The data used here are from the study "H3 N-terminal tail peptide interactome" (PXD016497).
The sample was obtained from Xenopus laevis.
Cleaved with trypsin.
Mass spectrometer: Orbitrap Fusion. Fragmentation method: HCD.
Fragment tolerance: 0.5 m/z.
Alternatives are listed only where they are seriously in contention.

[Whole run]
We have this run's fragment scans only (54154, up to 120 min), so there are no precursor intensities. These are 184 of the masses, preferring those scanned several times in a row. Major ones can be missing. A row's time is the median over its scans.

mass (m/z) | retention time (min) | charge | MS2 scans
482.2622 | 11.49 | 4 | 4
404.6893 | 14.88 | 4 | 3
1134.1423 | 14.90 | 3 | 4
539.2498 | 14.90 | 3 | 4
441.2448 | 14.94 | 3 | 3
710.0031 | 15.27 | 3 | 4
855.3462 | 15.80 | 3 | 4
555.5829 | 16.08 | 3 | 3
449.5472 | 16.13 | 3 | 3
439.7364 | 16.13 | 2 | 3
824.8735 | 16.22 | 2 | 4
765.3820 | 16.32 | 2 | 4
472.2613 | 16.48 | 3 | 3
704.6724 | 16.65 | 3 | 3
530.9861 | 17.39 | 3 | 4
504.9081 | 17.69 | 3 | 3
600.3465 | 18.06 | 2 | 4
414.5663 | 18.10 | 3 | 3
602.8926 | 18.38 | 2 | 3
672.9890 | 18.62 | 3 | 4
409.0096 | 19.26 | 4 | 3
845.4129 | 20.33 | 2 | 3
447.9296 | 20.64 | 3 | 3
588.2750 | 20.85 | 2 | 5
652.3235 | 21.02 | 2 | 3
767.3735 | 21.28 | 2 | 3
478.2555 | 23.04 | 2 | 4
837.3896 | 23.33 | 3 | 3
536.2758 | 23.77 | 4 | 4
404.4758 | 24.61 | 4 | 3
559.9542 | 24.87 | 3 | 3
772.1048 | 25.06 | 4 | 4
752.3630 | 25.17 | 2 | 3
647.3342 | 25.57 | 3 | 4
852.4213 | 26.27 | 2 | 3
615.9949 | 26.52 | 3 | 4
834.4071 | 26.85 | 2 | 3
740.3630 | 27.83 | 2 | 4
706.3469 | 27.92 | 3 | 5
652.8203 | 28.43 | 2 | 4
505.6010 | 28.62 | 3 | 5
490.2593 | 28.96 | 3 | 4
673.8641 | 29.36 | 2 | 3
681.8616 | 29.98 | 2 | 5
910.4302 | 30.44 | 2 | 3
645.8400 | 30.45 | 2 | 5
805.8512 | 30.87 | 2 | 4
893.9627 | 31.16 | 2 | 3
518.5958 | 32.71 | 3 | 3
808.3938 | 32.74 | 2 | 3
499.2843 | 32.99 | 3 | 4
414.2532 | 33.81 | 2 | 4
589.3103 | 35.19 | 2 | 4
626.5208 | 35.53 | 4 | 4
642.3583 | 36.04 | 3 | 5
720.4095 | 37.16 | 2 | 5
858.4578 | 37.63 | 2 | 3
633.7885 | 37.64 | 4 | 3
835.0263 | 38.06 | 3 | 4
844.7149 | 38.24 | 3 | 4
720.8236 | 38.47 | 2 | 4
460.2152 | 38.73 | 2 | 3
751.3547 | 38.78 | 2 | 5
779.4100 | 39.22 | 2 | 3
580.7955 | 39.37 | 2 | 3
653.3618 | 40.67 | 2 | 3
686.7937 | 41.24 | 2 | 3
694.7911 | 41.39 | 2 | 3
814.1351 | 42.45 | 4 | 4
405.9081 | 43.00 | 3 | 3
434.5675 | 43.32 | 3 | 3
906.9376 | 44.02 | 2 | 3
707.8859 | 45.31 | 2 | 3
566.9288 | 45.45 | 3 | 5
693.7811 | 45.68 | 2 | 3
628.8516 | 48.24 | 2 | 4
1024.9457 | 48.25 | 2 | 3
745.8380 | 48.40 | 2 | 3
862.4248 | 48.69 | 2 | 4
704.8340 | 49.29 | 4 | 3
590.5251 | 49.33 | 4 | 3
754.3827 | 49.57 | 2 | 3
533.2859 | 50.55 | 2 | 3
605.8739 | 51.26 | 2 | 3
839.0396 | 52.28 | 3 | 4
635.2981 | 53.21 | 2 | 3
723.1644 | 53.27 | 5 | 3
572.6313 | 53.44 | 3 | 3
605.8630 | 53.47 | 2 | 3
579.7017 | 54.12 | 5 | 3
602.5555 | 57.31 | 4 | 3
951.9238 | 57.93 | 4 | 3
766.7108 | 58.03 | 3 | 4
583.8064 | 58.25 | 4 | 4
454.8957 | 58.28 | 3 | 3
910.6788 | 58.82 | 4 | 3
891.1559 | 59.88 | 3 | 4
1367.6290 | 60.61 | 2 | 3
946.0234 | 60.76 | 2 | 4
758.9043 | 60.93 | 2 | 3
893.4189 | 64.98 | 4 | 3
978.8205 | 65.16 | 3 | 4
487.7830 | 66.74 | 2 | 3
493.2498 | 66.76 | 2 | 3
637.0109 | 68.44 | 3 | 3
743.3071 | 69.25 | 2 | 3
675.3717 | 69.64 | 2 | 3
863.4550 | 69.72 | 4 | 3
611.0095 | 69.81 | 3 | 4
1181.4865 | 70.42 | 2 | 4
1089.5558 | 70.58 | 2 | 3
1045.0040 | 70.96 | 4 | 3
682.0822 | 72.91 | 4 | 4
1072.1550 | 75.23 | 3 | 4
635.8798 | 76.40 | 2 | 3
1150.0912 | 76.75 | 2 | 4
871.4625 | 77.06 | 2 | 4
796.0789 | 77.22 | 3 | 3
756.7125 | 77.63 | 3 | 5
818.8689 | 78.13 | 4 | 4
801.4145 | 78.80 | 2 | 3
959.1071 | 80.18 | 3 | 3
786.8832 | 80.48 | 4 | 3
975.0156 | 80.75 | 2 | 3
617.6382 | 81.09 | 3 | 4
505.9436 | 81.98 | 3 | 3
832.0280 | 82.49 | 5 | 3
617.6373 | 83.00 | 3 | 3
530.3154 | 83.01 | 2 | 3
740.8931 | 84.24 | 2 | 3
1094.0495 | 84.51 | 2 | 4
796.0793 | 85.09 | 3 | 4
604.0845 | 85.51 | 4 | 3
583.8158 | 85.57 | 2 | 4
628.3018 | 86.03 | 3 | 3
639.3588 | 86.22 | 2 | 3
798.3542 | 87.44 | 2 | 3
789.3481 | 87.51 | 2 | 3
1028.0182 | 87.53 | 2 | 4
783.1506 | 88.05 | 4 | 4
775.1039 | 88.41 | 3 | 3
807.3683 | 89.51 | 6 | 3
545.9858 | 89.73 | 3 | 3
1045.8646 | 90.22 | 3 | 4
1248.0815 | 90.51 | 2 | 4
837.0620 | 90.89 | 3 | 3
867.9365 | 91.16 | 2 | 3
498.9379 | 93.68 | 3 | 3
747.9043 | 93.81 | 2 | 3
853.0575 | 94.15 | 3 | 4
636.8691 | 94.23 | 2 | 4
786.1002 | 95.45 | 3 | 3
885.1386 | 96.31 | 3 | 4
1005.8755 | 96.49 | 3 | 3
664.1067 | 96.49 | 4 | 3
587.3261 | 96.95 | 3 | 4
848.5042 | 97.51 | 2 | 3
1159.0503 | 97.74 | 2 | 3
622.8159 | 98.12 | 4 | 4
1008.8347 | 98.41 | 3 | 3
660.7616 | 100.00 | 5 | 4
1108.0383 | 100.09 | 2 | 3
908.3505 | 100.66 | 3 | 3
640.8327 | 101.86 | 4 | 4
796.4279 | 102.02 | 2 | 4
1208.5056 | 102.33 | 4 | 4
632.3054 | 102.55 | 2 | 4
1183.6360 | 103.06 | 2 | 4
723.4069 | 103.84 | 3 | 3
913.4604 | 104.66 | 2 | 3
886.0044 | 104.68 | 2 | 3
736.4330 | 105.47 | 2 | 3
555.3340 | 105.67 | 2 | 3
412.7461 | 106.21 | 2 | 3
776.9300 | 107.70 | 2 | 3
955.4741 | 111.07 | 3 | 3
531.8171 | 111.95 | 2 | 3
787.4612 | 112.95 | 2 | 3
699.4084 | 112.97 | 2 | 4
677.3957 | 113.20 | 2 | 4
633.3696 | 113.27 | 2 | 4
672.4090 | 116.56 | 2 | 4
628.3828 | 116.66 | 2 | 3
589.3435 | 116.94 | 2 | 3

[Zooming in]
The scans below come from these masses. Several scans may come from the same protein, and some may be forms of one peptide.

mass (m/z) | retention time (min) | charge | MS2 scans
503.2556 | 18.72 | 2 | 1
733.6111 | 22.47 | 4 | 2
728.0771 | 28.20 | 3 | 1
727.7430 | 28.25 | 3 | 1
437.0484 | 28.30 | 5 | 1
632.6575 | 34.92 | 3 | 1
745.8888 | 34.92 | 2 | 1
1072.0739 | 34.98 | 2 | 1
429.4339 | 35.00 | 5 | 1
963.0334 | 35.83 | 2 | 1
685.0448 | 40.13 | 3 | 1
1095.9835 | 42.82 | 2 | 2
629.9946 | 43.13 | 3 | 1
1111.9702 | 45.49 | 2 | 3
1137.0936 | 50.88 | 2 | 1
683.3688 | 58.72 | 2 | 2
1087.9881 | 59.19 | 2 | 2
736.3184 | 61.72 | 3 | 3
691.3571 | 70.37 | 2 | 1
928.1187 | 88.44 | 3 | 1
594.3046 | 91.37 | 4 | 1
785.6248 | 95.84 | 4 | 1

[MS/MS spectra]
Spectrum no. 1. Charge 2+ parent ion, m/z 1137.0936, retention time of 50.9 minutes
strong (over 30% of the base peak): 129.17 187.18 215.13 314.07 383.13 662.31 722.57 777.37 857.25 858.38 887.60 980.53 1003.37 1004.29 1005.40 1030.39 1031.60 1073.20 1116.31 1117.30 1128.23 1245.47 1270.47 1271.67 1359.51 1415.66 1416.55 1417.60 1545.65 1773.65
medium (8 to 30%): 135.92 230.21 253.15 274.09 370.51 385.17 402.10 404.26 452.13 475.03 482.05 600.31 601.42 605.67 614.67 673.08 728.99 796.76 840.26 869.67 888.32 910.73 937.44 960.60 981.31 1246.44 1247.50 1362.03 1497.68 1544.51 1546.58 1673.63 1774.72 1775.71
Assigned peaks: 404.26 is y3, 662.31 is y5, 777.37 is y6, 1003.37 is y8, 1116.31 is y9, 1245.47 is y10, 1415.66 is y12, 1544.51 is y13, 1773.65 is y15, 887.60 is y15++, 937.44 is y16++, 980.53 is y17++, 1030.39 is y18++, 215.13 is b2, 314.07 is b3, 601.42 is b6, 858.38 is b8, 1270.47 is b12, 888.32 is y7-H2O, 383.13 is b4-H2O, 482.05 is b5-H2O, 840.26 is b8-H2O, 187.18 is a2, 1128.23 is p-H2O++, 1004.29 is y8 iso1, 1117.30 is y9 iso1, 1246.44 is y10 iso1, 1416.55 is y12 iso1, 1774.72 is y15 iso1
Assignment: TLVSVTKEGLELPEDEEEKK, probability 0.99
Source protein: Heat shock cognate protein HSP 90-beta (hsp90ab1, Q6AZV1)

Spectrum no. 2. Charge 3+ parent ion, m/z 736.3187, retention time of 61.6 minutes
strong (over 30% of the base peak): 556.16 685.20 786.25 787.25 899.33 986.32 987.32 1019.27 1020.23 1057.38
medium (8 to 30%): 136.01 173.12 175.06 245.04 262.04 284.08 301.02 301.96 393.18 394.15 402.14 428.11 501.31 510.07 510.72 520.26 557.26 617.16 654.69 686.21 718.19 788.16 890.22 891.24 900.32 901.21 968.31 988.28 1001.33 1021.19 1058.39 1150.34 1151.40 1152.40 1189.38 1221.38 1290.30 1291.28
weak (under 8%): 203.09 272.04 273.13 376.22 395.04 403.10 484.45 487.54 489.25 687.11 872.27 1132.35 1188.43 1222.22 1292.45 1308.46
Assigned peaks: 175.06 is y1, 262.04 is y2, 393.18 is y3, 556.16 is y4, 685.20 is y5, 786.25 is y6, 899.33 is y7, 986.32 is y8, 1057.38 is y9, 1188.43 is y10, 301.02 is b2, 402.14 is b3, 489.25 is b4, 617.16 is b5, 718.19 is b6, 890.22 is b8, 1019.27 is b9, 510.07 is b9++, 1150.34 is b10, 1221.38 is b11, 1308.46 is b12, 654.69 is b12++, 376.22 is y3-NH3, 968.31 is y8-H2O, 520.26 is y9-H2O++, 872.27 is b8-H2O, 1001.33 is b9-H2O, 501.31 is b9-H2O++, 1132.35 is b10-H2O, 245.04 is y2-NH3 or b4++, 136.01 is Y immonium, 557.26 is y4 iso1, 686.21 is y5 iso1, 787.25 is y6 iso1, 891.24 is b8 iso1, 900.32 is y7 iso1, 987.32 is y8 iso1, 1020.23 is b9 iso1, 1058.39 is y9 iso1, 1222.22 is b11 iso1
Assignment: YHTSQTGDEMASLTEYMSR, probability 0.99
Source protein: a variant or close relative of Heat shock cognate protein HSP 90-beta (hsp90ab1, Q6AZV1)

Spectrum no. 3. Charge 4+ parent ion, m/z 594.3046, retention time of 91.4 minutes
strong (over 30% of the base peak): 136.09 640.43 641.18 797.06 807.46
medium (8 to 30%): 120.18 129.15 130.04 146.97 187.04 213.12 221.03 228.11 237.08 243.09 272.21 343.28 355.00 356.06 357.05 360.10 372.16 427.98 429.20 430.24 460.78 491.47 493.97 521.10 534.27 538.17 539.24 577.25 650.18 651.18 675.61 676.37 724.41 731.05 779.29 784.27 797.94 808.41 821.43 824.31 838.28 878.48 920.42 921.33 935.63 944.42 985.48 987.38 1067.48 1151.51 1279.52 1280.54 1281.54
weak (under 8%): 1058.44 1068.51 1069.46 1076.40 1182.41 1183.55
Assigned peaks: 146.97 is y1, 807.46 is y6, 920.42 is y7, 460.78 is y7++, 1067.48 is y8, 534.27 is y8++, 1182.41 is y9, 1279.52 is y10, 640.43 is y10++, 797.06 is y13++, 641.18 is y16+++, 784.27 is b13++, 129.15 is y1-H2O, 187.04 is y2-NH3, 731.05 is y12-H2O++, 538.17 is b4-H2O, 878.48 is b7-H2O, 539.24 is b4-NH3 or b9-H2O++, 120.18 is F immonium, 136.09 is Y immonium, 808.41 is y6 iso1, 1068.51 is y8 iso1
Assignment: QYYTLLNQAPDFLHRFYGK, probability 0.99
Source protein: GTPase activating protein (SH3 domain) binding protein 1 L homeolog isoform X1 (g3bp1.L, A0A8J0UF42)

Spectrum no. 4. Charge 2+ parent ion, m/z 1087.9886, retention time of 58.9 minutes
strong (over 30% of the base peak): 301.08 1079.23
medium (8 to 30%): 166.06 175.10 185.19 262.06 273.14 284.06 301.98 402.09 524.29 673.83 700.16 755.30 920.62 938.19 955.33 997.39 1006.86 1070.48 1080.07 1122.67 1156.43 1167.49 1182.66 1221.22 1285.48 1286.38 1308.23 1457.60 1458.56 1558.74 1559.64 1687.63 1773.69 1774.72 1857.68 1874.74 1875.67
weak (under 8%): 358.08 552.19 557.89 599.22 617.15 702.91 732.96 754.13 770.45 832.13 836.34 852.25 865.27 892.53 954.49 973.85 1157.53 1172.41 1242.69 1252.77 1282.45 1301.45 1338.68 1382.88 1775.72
Assigned peaks: 175.10 is y1, 262.06 is y2, 524.29 is y4, 754.13 is y6, 954.49 is y8, 1156.43 is y10, 1285.48 is y11, 1457.60 is y13, 1558.74 is y14, 1773.69 is y16, 1874.74 is y17, 1006.86 is y18++, 301.08 is b2, 402.09 is b3, 617.15 is b5, 1857.68 is y17-NH3, 997.39 is y18-H2O++, 284.06 is b2-NH3, 599.22 is b5-H2O, 700.16 is b6-H2O, 273.14 is a2, 1079.23 is p-H2O++, 1157.53 is y10 iso1, 1458.56 is y13 iso1, 1559.64 is y14 iso1
Assignment: YHTSQTGDEMASLTEYVSR, probability 0.99
Source protein: Heat shock cognate protein HSP 90-beta (hsp90ab1, Q6AZV1)

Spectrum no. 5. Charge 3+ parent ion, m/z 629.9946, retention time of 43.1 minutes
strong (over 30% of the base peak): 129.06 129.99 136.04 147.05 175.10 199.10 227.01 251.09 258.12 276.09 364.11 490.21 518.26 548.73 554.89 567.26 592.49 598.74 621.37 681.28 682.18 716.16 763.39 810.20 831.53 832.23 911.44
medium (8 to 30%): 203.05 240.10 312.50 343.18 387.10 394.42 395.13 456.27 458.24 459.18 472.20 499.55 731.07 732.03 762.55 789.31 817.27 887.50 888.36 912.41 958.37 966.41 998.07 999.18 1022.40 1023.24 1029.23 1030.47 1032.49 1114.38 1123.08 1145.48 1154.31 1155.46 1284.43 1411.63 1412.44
Assigned peaks: 147.05 is y1, 276.09 is y2, 203.05 is y3++, 518.26 is y4, 681.28 is y5, 810.20 is y6, 911.44 is y7, 456.27 is y7++, 1411.63 is y11, 831.53 is y13++, 554.89 is y13+++, 888.36 is y14++, 592.49 is y14+++, 227.01 is b2, 364.11 is b3, 129.06 is y1-H2O, 258.12 is y2-H2O, 387.10 is y3-H2O, 1022.40 is y8-NH3, 199.10 is a2, 136.04 is Y immonium, 1023.24 is y8-NH3 iso1, 1412.44 is y11 iso1
Assignment: ILHLKEDQTEYLEEK, probability 0.99
Source protein: Heat shock cognate protein HSP 90-beta (hsp90ab1, Q6AZV1)

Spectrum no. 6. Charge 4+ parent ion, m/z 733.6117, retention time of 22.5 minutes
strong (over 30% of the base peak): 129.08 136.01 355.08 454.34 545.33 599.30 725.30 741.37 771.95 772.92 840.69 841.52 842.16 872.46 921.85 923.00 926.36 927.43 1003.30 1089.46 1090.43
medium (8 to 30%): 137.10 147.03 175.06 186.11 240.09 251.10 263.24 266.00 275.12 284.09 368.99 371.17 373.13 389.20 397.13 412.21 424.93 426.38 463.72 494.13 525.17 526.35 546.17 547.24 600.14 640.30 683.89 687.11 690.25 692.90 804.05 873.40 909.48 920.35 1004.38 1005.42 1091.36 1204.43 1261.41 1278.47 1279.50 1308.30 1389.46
Assigned peaks: 147.03 is y1, 275.12 is y2, 412.21 is y3, 525.17 is y4, 263.24 is y4++, 640.30 is y5, 741.37 is y6, 371.17 is y6++, 926.36 is y8, 1089.46 is y9, 545.33 is y9++, 771.95 is y14++, 175.06 is b2, 1261.41 is b13, 1389.46 is b14, 872.46 is b18++, 840.69 is b25+++, 129.08 is y1-H2O, 909.48 is y8-NH3, 397.13 is a4, 690.25 is a7, 921.85 is b19++ or y17++, 1003.30 is b10 or b20++, 136.01 is Y immonium, 927.43 is y8 iso1
Assignment: SSSYVHGGLDSNGKPADAVYGQTDIHKK, probability 0.99
Source protein: GTPase activating protein (SH3 domain) binding protein 1 L homeolog isoform X1 (g3bp1.L, A0A8J0UF42)

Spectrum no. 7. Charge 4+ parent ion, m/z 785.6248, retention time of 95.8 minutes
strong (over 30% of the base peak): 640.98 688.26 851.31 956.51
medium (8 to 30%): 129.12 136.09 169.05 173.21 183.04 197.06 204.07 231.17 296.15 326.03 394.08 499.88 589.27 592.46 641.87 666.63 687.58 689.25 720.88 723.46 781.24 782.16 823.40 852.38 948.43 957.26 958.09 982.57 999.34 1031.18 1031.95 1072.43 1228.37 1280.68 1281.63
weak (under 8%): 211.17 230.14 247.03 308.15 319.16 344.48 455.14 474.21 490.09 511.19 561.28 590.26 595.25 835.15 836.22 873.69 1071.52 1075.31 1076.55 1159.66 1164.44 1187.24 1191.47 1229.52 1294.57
Assigned peaks: 204.07 is y2, 319.16 is y3, 595.25 is y5, 723.46 is y6, 836.22 is y7, 1191.47 is y10, 1294.57 is y11, 956.51 is y16++, 490.09 is b4, 589.27 is b5, 688.26 is b6, 499.88 is b8++, 1228.37 is b10, 197.06 is b2-NH3, 561.28 is a5, 823.40 is a7, 129.12 is a1 or y1-H2O, 851.31 is b7 or y14++, 781.24 is p-H2O++++, 136.09 is Y immonium, 590.26 is b5 iso1, 689.25 is b6 iso1, 1229.52 is b10 iso1
Assignment: RGFEVVYM[Oxidation]TEPIDEYCVQQLKEFDGK, probability 0.99
Source protein: Heat shock cognate protein HSP 90-beta (hsp90ab1, Q6AZV1)

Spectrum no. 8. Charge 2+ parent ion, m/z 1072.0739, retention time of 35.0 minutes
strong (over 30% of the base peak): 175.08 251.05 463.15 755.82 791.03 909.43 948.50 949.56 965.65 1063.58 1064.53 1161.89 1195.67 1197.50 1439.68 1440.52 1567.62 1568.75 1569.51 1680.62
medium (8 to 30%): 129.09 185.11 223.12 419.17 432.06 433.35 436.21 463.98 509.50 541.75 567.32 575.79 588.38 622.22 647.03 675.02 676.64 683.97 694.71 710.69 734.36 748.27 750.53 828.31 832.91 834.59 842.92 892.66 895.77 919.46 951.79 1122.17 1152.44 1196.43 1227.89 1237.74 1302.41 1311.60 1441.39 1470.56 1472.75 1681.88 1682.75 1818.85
Assigned peaks: 175.08 is y1, 432.06 is y3, 1195.67 is y9, 1439.68 is y11, 1567.62 is y12, 1680.62 is y13, 909.43 is y14++, 463.15 is b4, 948.50 is b8, 185.11 is a2, 676.64 is a6, 463.98 is b4 iso1, 1440.52 is y11 iso1, 1568.75 is y12 iso1
Assignment: VILHLKEDQTEYLEEKR, probability 0.99
Source protein: Heat shock cognate protein HSP 90-beta (hsp90ab1, Q6AZV1)

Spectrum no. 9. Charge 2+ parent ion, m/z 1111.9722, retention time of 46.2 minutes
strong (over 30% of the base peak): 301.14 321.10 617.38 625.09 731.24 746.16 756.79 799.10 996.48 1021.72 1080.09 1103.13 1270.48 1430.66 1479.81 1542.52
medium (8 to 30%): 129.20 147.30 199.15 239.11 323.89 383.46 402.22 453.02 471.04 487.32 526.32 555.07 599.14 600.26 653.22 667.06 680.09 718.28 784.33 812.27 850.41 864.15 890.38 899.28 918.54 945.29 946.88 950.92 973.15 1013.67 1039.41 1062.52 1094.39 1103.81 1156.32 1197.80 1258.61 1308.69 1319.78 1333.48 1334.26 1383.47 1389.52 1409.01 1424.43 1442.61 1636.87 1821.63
Compared with scan 2, this peptide measures about 16.00 Da heavier. Recurring here: scan 2's b2, b3, b5, b6, b8 and y7.
Assigned peaks: 899.28 is y7, 1333.48 is y11, 1821.63 is y16, 301.14 is b2, 402.22 is b3, 617.38 is b5, 718.28 is b6, 890.38 is b8, 1039.41 is y9-H2O, 471.04 is b4-H2O, 599.14 is b5-H2O, 600.26 is b5-NH3, 1103.13 is p-H2O++
Assignment: YHTSQTGDEM[Oxidation]ASLTEYMSR, probability 0.55; alternatively YHTSQTGDEMASLTEYM[Oxidation]SR, probability 0.30
Localization is not certain.
Source protein: a variant or close relative of Heat shock cognate protein HSP 90-beta (hsp90ab1, Q6AZV1)

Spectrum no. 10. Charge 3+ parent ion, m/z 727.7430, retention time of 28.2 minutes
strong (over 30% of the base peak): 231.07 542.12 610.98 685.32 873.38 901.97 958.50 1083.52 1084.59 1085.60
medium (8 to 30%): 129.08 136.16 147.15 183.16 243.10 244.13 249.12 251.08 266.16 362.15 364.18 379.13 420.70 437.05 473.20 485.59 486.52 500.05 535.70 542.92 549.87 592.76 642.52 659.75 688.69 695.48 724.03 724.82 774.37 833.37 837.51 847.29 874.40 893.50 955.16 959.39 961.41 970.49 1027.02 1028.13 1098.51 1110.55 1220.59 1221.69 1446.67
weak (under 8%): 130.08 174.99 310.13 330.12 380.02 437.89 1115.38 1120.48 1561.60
Assigned peaks: 147.15 is y1, 774.37 is y6, 873.38 is y7, 1083.52 is y9, 542.12 is y9++, 1220.59 is y10, 610.98 is y10++, 1446.67 is y12, 724.03 is y12++, 837.51 is y14++, 901.97 is y15++, 958.50 is y16++, 1027.02 is y17++, 685.32 is y17+++, 266.16 is b2, 379.13 is b3, 961.41 is b8, 1098.51 is b9, 549.87 is b9++, 129.08 is y1-H2O, 249.12 is b2-NH3, 695.48 is b12-H2O++, 362.15 is b3-NH3 or y9+++, 437.05 is b11+++ or y7++, 874.40 is y7 iso1, 1084.59 is y9 iso1
Assignment: KHLEINPEHPIVETLRQK, probability 0.99
Source protein: Heat shock cognate protein HSP 90-beta (hsp90ab1, Q6AZV1)

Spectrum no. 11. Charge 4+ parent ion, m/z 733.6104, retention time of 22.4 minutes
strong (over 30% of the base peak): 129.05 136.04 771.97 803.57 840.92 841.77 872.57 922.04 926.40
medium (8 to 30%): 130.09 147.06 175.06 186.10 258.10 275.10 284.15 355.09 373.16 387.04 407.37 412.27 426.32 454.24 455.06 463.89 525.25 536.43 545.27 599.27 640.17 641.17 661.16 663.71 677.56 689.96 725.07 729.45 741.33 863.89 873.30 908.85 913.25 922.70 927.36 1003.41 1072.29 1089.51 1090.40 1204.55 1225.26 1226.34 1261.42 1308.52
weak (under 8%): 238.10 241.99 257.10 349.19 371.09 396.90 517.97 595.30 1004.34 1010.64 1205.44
The same precursor as scan 6 and at about the same time. The peaks in common include scan 6's y4, y5, y6, y6++, y8, y9, y9++ and y14++.
Assigned peaks: 147.06 is y1, 275.10 is y2, 412.27 is y3, 525.25 is y4, 640.17 is y5, 741.33 is y6, 371.09 is y6++, 926.40 is y8, 1089.51 is y9, 545.27 is y9++, 595.30 is y10++, 771.97 is y14++, 803.57 is y23+++, 175.06 is b2, 661.16 is b6, 1090.40 is b11, 1261.42 is b13, 872.57 is b18++, 922.04 is b19++, 840.92 is b25+++, 129.05 is y1-H2O, 257.10 is y2-H2O, 258.10 is y2-NH3, 1072.29 is b11-H2O, 463.89 is y8++ or b14+++, 1003.41 is b10 or b20++, 136.04 is Y immonium, 927.36 is y8 iso1
Assignment: SSSYVHGGLDSNGKPADAVYGQTDIHKK, probability 0.99
Source protein: GTPase activating protein (SH3 domain) binding protein 1 L homeolog isoform X1 (g3bp1.L, A0A8J0UF42)

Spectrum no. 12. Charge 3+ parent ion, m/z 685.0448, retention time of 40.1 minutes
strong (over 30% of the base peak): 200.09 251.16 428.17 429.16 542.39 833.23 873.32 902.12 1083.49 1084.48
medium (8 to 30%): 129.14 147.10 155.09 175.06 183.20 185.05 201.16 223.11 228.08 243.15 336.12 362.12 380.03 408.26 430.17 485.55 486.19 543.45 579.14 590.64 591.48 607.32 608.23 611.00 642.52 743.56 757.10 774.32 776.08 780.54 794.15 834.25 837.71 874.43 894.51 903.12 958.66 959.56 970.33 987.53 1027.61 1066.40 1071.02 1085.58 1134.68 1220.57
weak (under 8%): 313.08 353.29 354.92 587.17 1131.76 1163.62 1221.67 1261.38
Relative to scan 10, this peptide measures about 128.09 Da lighter. Shared peaks include that scan's y7, y9, y9++, y10, y10++, y14++, y15++ and y16++. Shifted by that mass, divided by the ion's charge: that scan's b3 to 251.16 (b2 here), b8 to 833.23 (b7 here), b9 to 970.33 (b8 here), b9++ to 485.55 (b8++ here).
Assigned peaks: 147.10 is y1, 774.32 is y6, 873.32 is y7, 1083.49 is y9, 542.39 is y9++, 1220.57 is y10, 611.00 is y10++, 837.71 is y14++, 902.12 is y15++, 958.66 is y16++, 251.16 is b2, 380.03 is b3, 607.32 is b5, 833.23 is b7, 970.33 is b8, 485.55 is b8++, 590.64 is b10++, 1163.62 is b10-NH3, 1261.38 is b11-H2O, 223.11 is a2, 579.14 is a5, 362.12 is b3-H2O or y9+++, 834.25 is b7 iso1, 874.43 is y7 iso1, 1084.48 is y9 iso1, 1221.67 is y10 iso1
Assignment: HLEINPEHPIVETLRQK, probability 0.99
Source protein: Heat shock cognate protein HSP 90-beta (hsp90ab1, Q6AZV1)

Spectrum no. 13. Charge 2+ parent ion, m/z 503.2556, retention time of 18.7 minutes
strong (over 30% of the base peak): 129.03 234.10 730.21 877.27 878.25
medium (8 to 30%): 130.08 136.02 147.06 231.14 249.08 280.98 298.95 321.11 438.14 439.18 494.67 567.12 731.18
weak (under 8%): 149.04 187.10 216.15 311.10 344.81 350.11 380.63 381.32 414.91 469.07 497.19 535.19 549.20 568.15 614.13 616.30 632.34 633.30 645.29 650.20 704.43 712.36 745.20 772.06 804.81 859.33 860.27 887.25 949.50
Assigned peaks: 147.06 is y1, 234.10 is y2, 438.14 is y4, 567.12 is y5, 730.21 is y6, 877.27 is y7, 439.18 is b3, 568.15 is b4, 129.03 is y1-H2O, 216.15 is y2-H2O, 549.20 is y5-H2O, 712.36 is y6-H2O, 860.27 is y7-NH3, 136.02 is Y immonium, 731.18 is y6 iso1, 878.25 is y7 iso1
Assignment: KFYEGFSK, probability 0.99
Source protein: Heat shock cognate protein HSP 90-beta (hsp90ab1, Q6AZV1)

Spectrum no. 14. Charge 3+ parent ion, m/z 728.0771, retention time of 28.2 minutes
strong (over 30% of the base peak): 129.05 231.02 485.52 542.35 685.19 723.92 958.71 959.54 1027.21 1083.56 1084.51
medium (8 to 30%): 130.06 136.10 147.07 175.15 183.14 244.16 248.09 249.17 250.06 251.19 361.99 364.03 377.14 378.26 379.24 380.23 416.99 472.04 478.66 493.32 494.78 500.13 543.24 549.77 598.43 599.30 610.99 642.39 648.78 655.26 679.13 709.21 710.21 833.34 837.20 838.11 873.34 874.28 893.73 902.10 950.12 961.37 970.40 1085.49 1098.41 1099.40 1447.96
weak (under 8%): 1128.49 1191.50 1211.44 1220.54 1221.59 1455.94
Assigned peaks: 147.07 is y1, 873.34 is y7, 1083.56 is y9, 542.35 is y9++, 1220.54 is y10, 610.99 is y10++, 723.92 is y12++, 837.20 is y14++, 902.10 is y15++, 958.71 is y16++, 1027.21 is y17++, 685.19 is y17+++, 379.24 is b3, 416.99 is b7++, 961.37 is b8, 1098.41 is b9, 549.77 is b9++, 598.43 is b10++, 655.26 is b11++, 129.05 is y1-H2O, 248.09 is b2-H2O, 361.99 is y9+++ or b3-NH3, 679.13 is b17+++ or y17-H2O+++, 874.28 is y7 iso1, 1084.51 is y9 iso1, 1099.40 is b9 iso1, 1221.59 is y10 iso1
Assignment: KHLEINPEHPIVETLRQK via the M+1 peak, probability 0.99
Source protein: Heat shock cognate protein HSP 90-beta (hsp90ab1, Q6AZV1)

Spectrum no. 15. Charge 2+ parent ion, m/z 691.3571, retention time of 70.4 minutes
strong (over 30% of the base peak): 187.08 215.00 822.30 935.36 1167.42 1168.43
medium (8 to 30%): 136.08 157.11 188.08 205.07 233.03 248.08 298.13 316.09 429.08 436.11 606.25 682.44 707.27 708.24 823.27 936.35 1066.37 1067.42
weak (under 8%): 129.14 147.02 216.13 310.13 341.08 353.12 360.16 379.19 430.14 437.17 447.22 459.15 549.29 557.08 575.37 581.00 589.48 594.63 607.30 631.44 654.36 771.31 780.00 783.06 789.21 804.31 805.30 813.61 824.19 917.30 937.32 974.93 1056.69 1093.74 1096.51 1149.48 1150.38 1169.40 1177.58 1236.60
Assigned peaks: 147.02 is y1, 248.08 is y2, 379.19 is y3, 436.11 is y4, 549.29 is y5, 606.25 is y6, 707.27 is y7, 822.30 is y8, 935.36 is y9, 1066.37 is y10, 1167.42 is y11, 215.00 is b2, 316.09 is b3, 447.22 is b4, 804.31 is y8-H2O, 917.30 is y9-H2O, 1149.48 is y11-H2O, 1150.38 is y11-NH3, 298.13 is b3-H2O, 429.08 is b4-H2O, 187.08 is a2, 682.44 is p-H2O++, 437.17 is y4 iso1, 607.30 is y6 iso1, 708.24 is y7 iso1, 823.27 is y8 iso1, 936.35 is y9 iso1, 1067.42 is y10 iso1, 1168.43 is y11 iso1
Assignment: TLTMIDTGIGMTK, probability 0.99
Source protein: Heat shock cognate protein HSP 90-beta (hsp90ab1, Q6AZV1)

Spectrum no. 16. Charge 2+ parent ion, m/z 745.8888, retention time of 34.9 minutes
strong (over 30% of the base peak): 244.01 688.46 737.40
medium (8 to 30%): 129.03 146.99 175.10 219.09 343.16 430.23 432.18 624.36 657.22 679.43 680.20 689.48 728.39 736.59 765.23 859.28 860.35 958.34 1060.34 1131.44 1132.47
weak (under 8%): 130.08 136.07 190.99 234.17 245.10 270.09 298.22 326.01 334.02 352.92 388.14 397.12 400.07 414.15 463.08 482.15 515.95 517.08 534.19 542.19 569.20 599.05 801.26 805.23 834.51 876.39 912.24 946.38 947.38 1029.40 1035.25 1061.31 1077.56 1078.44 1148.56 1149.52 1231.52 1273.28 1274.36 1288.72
Assigned peaks: 175.10 is y1, 430.23 is y3, 876.39 is y7, 1077.56 is y9, 1148.56 is y10, 624.36 is y11++, 688.46 is y12++, 244.01 is b2, 343.16 is b3, 414.15 is b4, 542.19 is y4-NH3, 946.38 is y8-NH3, 1131.44 is y10-NH3, 679.43 is y12-H2O++, 326.01 is b3-NH3, 397.12 is b4-NH3, 1288.72 is a12, 947.38 is y8-NH3 iso1, 1078.44 is y9 iso1, 1132.47 is y10-NH3 iso1, 1149.52 is y10 iso1
Assignment: DQVANSAFVERVR, probability 0.99
Source protein: Heat shock cognate protein HSP 90-beta (hsp90ab1, Q6AZV1)

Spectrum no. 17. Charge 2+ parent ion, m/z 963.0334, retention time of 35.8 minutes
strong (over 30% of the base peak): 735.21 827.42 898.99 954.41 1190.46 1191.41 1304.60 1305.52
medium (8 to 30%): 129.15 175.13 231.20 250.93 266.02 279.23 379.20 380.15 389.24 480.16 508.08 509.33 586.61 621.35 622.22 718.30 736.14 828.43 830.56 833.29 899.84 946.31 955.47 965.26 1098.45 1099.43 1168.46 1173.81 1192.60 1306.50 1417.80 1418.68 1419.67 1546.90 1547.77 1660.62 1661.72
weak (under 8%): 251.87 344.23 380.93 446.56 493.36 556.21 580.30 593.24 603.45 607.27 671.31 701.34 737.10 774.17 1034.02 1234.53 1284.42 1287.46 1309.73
Against scan 10, this peptide measures about 256.15 Da lighter. Shared peaks include scan 10's b2, b3 and b9. Moved by the same mass, divided by the ion's charge: scan 10's y9 to 827.42 (y7 here), y12 to 1190.46 (y10 here), y15++ to 774.17 (y13++ here), y16++ to 830.56 (y14++ here), y17++ to 898.99 (y15++ here).
Assigned peaks: 175.13 is y1, 389.24 is y3, 827.42 is y7, 1190.46 is y10, 1304.60 is y11, 1417.80 is y12, 1546.90 is y13, 774.17 is y13++, 830.56 is y14++, 898.99 is y15++, 266.02 is b2, 379.20 is b3, 508.08 is b4, 621.35 is b5, 735.21 is b6, 1098.45 is b9, 1287.46 is y11-NH3, 603.45 is b5-H2O, 718.30 is b6-NH3, 480.16 is a4, 593.24 is a5, 954.41 is p-H2O++, 736.14 is b6 iso1, 828.43 is y7 iso1, 1099.43 is b9 iso1, 1191.41 is y10 iso1, 1547.77 is y13 iso1
Assignment: KHLEINPEHPIVETLR, probability 0.99
Source protein: Heat shock cognate protein HSP 90-beta (hsp90ab1, Q6AZV1)

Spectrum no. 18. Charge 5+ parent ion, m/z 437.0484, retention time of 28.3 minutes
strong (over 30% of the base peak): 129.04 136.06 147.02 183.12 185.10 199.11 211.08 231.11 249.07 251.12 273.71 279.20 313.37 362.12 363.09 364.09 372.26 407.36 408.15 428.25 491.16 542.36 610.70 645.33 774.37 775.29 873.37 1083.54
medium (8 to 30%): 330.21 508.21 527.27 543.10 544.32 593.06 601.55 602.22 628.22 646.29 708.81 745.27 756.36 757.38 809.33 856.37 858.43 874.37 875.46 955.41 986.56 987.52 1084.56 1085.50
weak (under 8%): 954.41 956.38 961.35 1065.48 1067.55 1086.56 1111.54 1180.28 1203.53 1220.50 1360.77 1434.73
The same neutral mass as scan 10, in a different charge state and at about the same time. Shared peaks include scan 10's b8, y1, y6, y7, y9, y9++, y10 and y10++.
Assigned peaks: 147.02 is y1, 544.32 is y4, 645.33 is y5, 774.37 is y6, 873.37 is y7, 986.56 is y8, 1083.54 is y9, 542.36 is y9++, 1220.50 is y10, 610.70 is y10++, 508.21 is b4, 961.35 is b8, 954.41 is b16++, 129.04 is y1-H2O, 527.27 is y4-NH3, 628.22 is y5-NH3, 756.36 is y6-H2O, 856.37 is y7-NH3, 1065.48 is y9-H2O, 249.07 is b2-NH3, 491.16 is b4-NH3, 362.12 is y9+++ or b3-NH3, 646.29 is y5 iso1, 775.29 is y6 iso1, 874.37 is y7 iso1, 987.52 is y8 iso1, 1084.56 is y9 iso1
Assignment: KHLEINPEHPIVETLRQK, probability 0.99
Source protein: Heat shock cognate protein HSP 90-beta (hsp90ab1, Q6AZV1)

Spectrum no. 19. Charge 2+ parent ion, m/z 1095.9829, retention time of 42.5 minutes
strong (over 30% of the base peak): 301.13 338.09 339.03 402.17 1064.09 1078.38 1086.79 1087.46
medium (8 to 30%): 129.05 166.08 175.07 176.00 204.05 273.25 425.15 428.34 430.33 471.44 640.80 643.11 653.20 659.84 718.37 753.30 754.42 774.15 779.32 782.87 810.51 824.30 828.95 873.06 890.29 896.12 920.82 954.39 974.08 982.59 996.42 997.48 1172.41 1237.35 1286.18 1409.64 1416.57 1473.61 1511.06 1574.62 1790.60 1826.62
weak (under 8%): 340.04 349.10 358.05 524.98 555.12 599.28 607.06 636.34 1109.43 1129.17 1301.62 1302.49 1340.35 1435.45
Compared with scan 4, this peptide measures about 15.99 Da heavier. Shared peaks include scan 4's b2, b3, y1 and y8. Moved by the same mass: scan 4's y10 to 1172.41, y11 to 1301.62, y13 to 1473.61, y14 to 1574.62.
Assigned peaks: 175.07 is y1, 653.20 is y5, 954.39 is y8, 1172.41 is y10, 1301.62 is y11, 1416.57 is y12, 1473.61 is y13, 1574.62 is y14, 301.13 is b2, 402.17 is b3, 718.37 is b6, 890.29 is b8, 1237.35 is b11, 636.34 is y5-NH3, 599.28 is b5-H2O, 1086.79 is p-H2O++
Assignment: YHTSQTGDEM[Oxidation]ASLTEYVSR, probability 0.99
Source protein: Heat shock cognate protein HSP 90-beta (hsp90ab1, Q6AZV1)

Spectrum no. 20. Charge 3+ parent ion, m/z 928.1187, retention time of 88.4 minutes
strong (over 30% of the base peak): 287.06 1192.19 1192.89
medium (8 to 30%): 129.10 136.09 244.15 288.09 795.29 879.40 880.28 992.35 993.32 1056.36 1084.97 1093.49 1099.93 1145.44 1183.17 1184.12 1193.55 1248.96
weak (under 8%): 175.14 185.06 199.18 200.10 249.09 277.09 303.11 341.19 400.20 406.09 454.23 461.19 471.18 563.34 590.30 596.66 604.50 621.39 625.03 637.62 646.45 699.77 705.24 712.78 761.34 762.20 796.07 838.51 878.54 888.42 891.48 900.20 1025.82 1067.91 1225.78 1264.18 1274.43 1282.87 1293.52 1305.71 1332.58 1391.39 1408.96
Assigned peaks: 303.11 is y2, 461.19 is y4, 590.30 is y5, 879.40 is y8, 992.35 is y9, 1192.89 is y11, 1056.36 is y20++, 1099.93 is y21++, 1192.19 is y23++, 795.29 is y23+++, 1248.96 is y24++, 287.06 is b2, 400.20 is b3, 1332.58 is b13, 129.10 is y1-H2O, 1183.17 is y23-H2O++, 880.28 is y8 iso1, 993.32 is y9 iso1
Assignment: [Acetyl]-MLLPSSGPHGPSEEETVLSMAETGRK, probability 0.90
Source protein: GTPase activating protein (SH3 domain) binding protein 1 L homeolog isoform X1 (g3bp1.L, A0A8J0UF42)

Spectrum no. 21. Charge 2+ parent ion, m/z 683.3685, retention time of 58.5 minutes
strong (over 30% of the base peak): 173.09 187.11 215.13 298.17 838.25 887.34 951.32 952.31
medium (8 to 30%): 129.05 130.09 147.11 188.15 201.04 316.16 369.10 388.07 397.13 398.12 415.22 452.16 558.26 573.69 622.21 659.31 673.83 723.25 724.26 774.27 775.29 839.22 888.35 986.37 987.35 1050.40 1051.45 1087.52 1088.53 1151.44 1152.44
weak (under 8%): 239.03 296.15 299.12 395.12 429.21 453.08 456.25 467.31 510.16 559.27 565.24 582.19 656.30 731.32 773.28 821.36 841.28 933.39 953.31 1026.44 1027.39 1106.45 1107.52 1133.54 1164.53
Assigned peaks: 147.11 is y1, 395.12 is y3, 452.16 is y4, 565.24 is y5, 622.21 is y6, 723.25 is y7, 838.25 is y8, 951.32 is y9, 1050.40 is y10, 1151.44 is y11, 215.13 is b2, 316.16 is b3, 415.22 is b4, 129.05 is y1-H2O, 821.36 is y8-NH3, 933.39 is y9-H2O, 467.31 is y9-H2O++, 1133.54 is y11-H2O, 298.17 is b3-H2O, 397.13 is b4-H2O, 510.16 is b5-H2O, 187.11 is a2, 773.28 is a8, 398.12 is b4-H2O iso1, 453.08 is y4 iso1, 724.26 is y7 iso1, 839.22 is y8 iso1, 952.31 is y9 iso1, 1051.45 is y10 iso1
Assignment: TLTVIDTGIGM[Oxidation]TK, probability 0.99
Source protein: a variant or close relative of Heat shock cognate protein HSP 90-beta (hsp90ab1, Q6AZV1)

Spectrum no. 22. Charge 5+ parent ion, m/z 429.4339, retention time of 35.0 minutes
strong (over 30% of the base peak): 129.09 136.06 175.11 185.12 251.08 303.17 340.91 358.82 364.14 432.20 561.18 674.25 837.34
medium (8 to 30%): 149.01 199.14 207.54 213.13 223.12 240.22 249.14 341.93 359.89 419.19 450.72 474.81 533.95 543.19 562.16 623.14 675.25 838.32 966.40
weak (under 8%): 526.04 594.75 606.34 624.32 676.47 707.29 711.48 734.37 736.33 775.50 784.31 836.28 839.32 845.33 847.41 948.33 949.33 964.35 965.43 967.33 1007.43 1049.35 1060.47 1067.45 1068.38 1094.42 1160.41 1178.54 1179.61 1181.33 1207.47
Assigned peaks: 175.11 is y1, 303.17 is y2, 432.20 is y3, 561.18 is y4, 674.25 is y5, 837.34 is y6, 419.19 is y6++, 966.40 is y7, 1067.45 is y8, 784.31 is y12++, 213.13 is b2, 474.81 is b8++, 543.19 is y4-H2O, 1178.54 is y9-NH3, 711.48 is y11-H2O++, 775.50 is y12-H2O++, 223.12 is b4-H2O++, 847.41 is b14-H2O++, 185.12 is a2, 136.06 is Y immonium, 562.16 is y4 iso1, 675.25 is y5 iso1, 838.32 is y6 iso1, 967.33 is y7 iso1, 1068.38 is y8 iso1, 1179.61 is y9-NH3 iso1
Assignment: VILHLKEDQTEYLEEKR, probability 0.99
Source protein: Heat shock cognate protein HSP 90-beta (hsp90ab1, Q6AZV1)

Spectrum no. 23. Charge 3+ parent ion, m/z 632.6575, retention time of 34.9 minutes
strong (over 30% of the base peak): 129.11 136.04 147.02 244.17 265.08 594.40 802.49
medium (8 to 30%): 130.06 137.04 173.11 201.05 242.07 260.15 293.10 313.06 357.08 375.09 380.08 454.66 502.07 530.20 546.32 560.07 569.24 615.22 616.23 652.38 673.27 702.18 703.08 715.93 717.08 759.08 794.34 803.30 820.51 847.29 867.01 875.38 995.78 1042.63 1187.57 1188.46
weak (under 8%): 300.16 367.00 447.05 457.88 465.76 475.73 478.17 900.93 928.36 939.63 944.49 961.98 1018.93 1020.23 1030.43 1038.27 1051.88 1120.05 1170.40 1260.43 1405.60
Assigned peaks: 147.02 is y1, 260.15 is y2, 375.09 is y3, 560.07 is y5, 1187.57 is y11, 702.18 is y13++, 759.08 is y14++, 802.49 is y15++, 293.10 is b2, 380.08 is b3, 447.05 is b8++, 129.11 is y1-H2O, 242.07 is y2-H2O, 357.08 is y3-H2O, 616.23 is b11-H2O++, 265.08 is a2, 594.40 is y11++ or b5, 875.38 is y8 or b16++, 136.04 is Y immonium
Assignment: YESLTDPSKLDSGKDLK, probability 0.99
Source protein: Heat shock cognate protein HSP 90-beta (hsp90ab1, Q6AZV1)

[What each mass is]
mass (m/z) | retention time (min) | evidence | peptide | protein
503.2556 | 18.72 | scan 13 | KFYEGFSK | hsp90ab1
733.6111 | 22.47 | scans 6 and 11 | SSSYVHGGLDSNGKPADAVYGQTDIHKK | g3bp1.L
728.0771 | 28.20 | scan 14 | KHLEINPEHPIVETLRQK via the M+1 peak | hsp90ab1
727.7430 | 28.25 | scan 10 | KHLEINPEHPIVETLRQK | hsp90ab1
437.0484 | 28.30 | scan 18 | KHLEINPEHPIVETLRQK | hsp90ab1
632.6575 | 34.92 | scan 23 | YESLTDPSKLDSGKDLK | hsp90ab1
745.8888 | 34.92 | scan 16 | DQVANSAFVERVR | hsp90ab1
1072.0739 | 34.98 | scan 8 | VILHLKEDQTEYLEEKR | hsp90ab1
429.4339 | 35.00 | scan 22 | VILHLKEDQTEYLEEKR | hsp90ab1
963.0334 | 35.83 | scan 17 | KHLEINPEHPIVETLR | hsp90ab1
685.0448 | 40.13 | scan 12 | HLEINPEHPIVETLRQK | hsp90ab1
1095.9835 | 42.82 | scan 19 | YHTSQTGDEM[Oxidation]ASLTEYVSR | hsp90ab1
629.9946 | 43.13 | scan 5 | ILHLKEDQTEYLEEK | hsp90ab1
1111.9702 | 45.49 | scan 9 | YHTSQTGDEM[Oxidation]ASLTEYMSR (site uncertain) | a variant or close relative of hsp90ab1
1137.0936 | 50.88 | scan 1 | TLVSVTKEGLELPEDEEEKK | hsp90ab1
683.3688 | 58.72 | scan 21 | TLTVIDTGIGM[Oxidation]TK | a variant or close relative of hsp90ab1
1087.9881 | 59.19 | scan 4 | YHTSQTGDEMASLTEYVSR | hsp90ab1
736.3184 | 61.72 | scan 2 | YHTSQTGDEMASLTEYMSR | a variant or close relative of hsp90ab1
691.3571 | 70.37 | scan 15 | TLTMIDTGIGMTK | hsp90ab1
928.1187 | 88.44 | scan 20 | [Acetyl]-MLLPSSGPHGPSEEETVLSMAETGRK | g3bp1.L
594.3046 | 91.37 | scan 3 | QYYTLLNQAPDFLHRFYGK | g3bp1.L
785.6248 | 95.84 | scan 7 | RGFEVVYM[Oxidation]TEPIDEYCVQQLKEFDGK | hsp90ab1

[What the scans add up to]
- Scans 1, 2, 4, 5, 7, 8, 9, 10, 12, 13, 14, 15, 16, 17, 18, 19, 21, 22 and 23: 14 peptides of Heat shock cognate protein HSP 90-beta (hsp90ab1, Q6AZV1) or of its close relatives.
- Scans 3, 6, 11 and 20: 3 peptides of GTPase activating protein (SH3 domain) binding protein 1 L homeolog isoform X1 (g3bp1.L, A0A8J0UF42). These scans cover residues 2-27 and 51-97 of its 503 residues.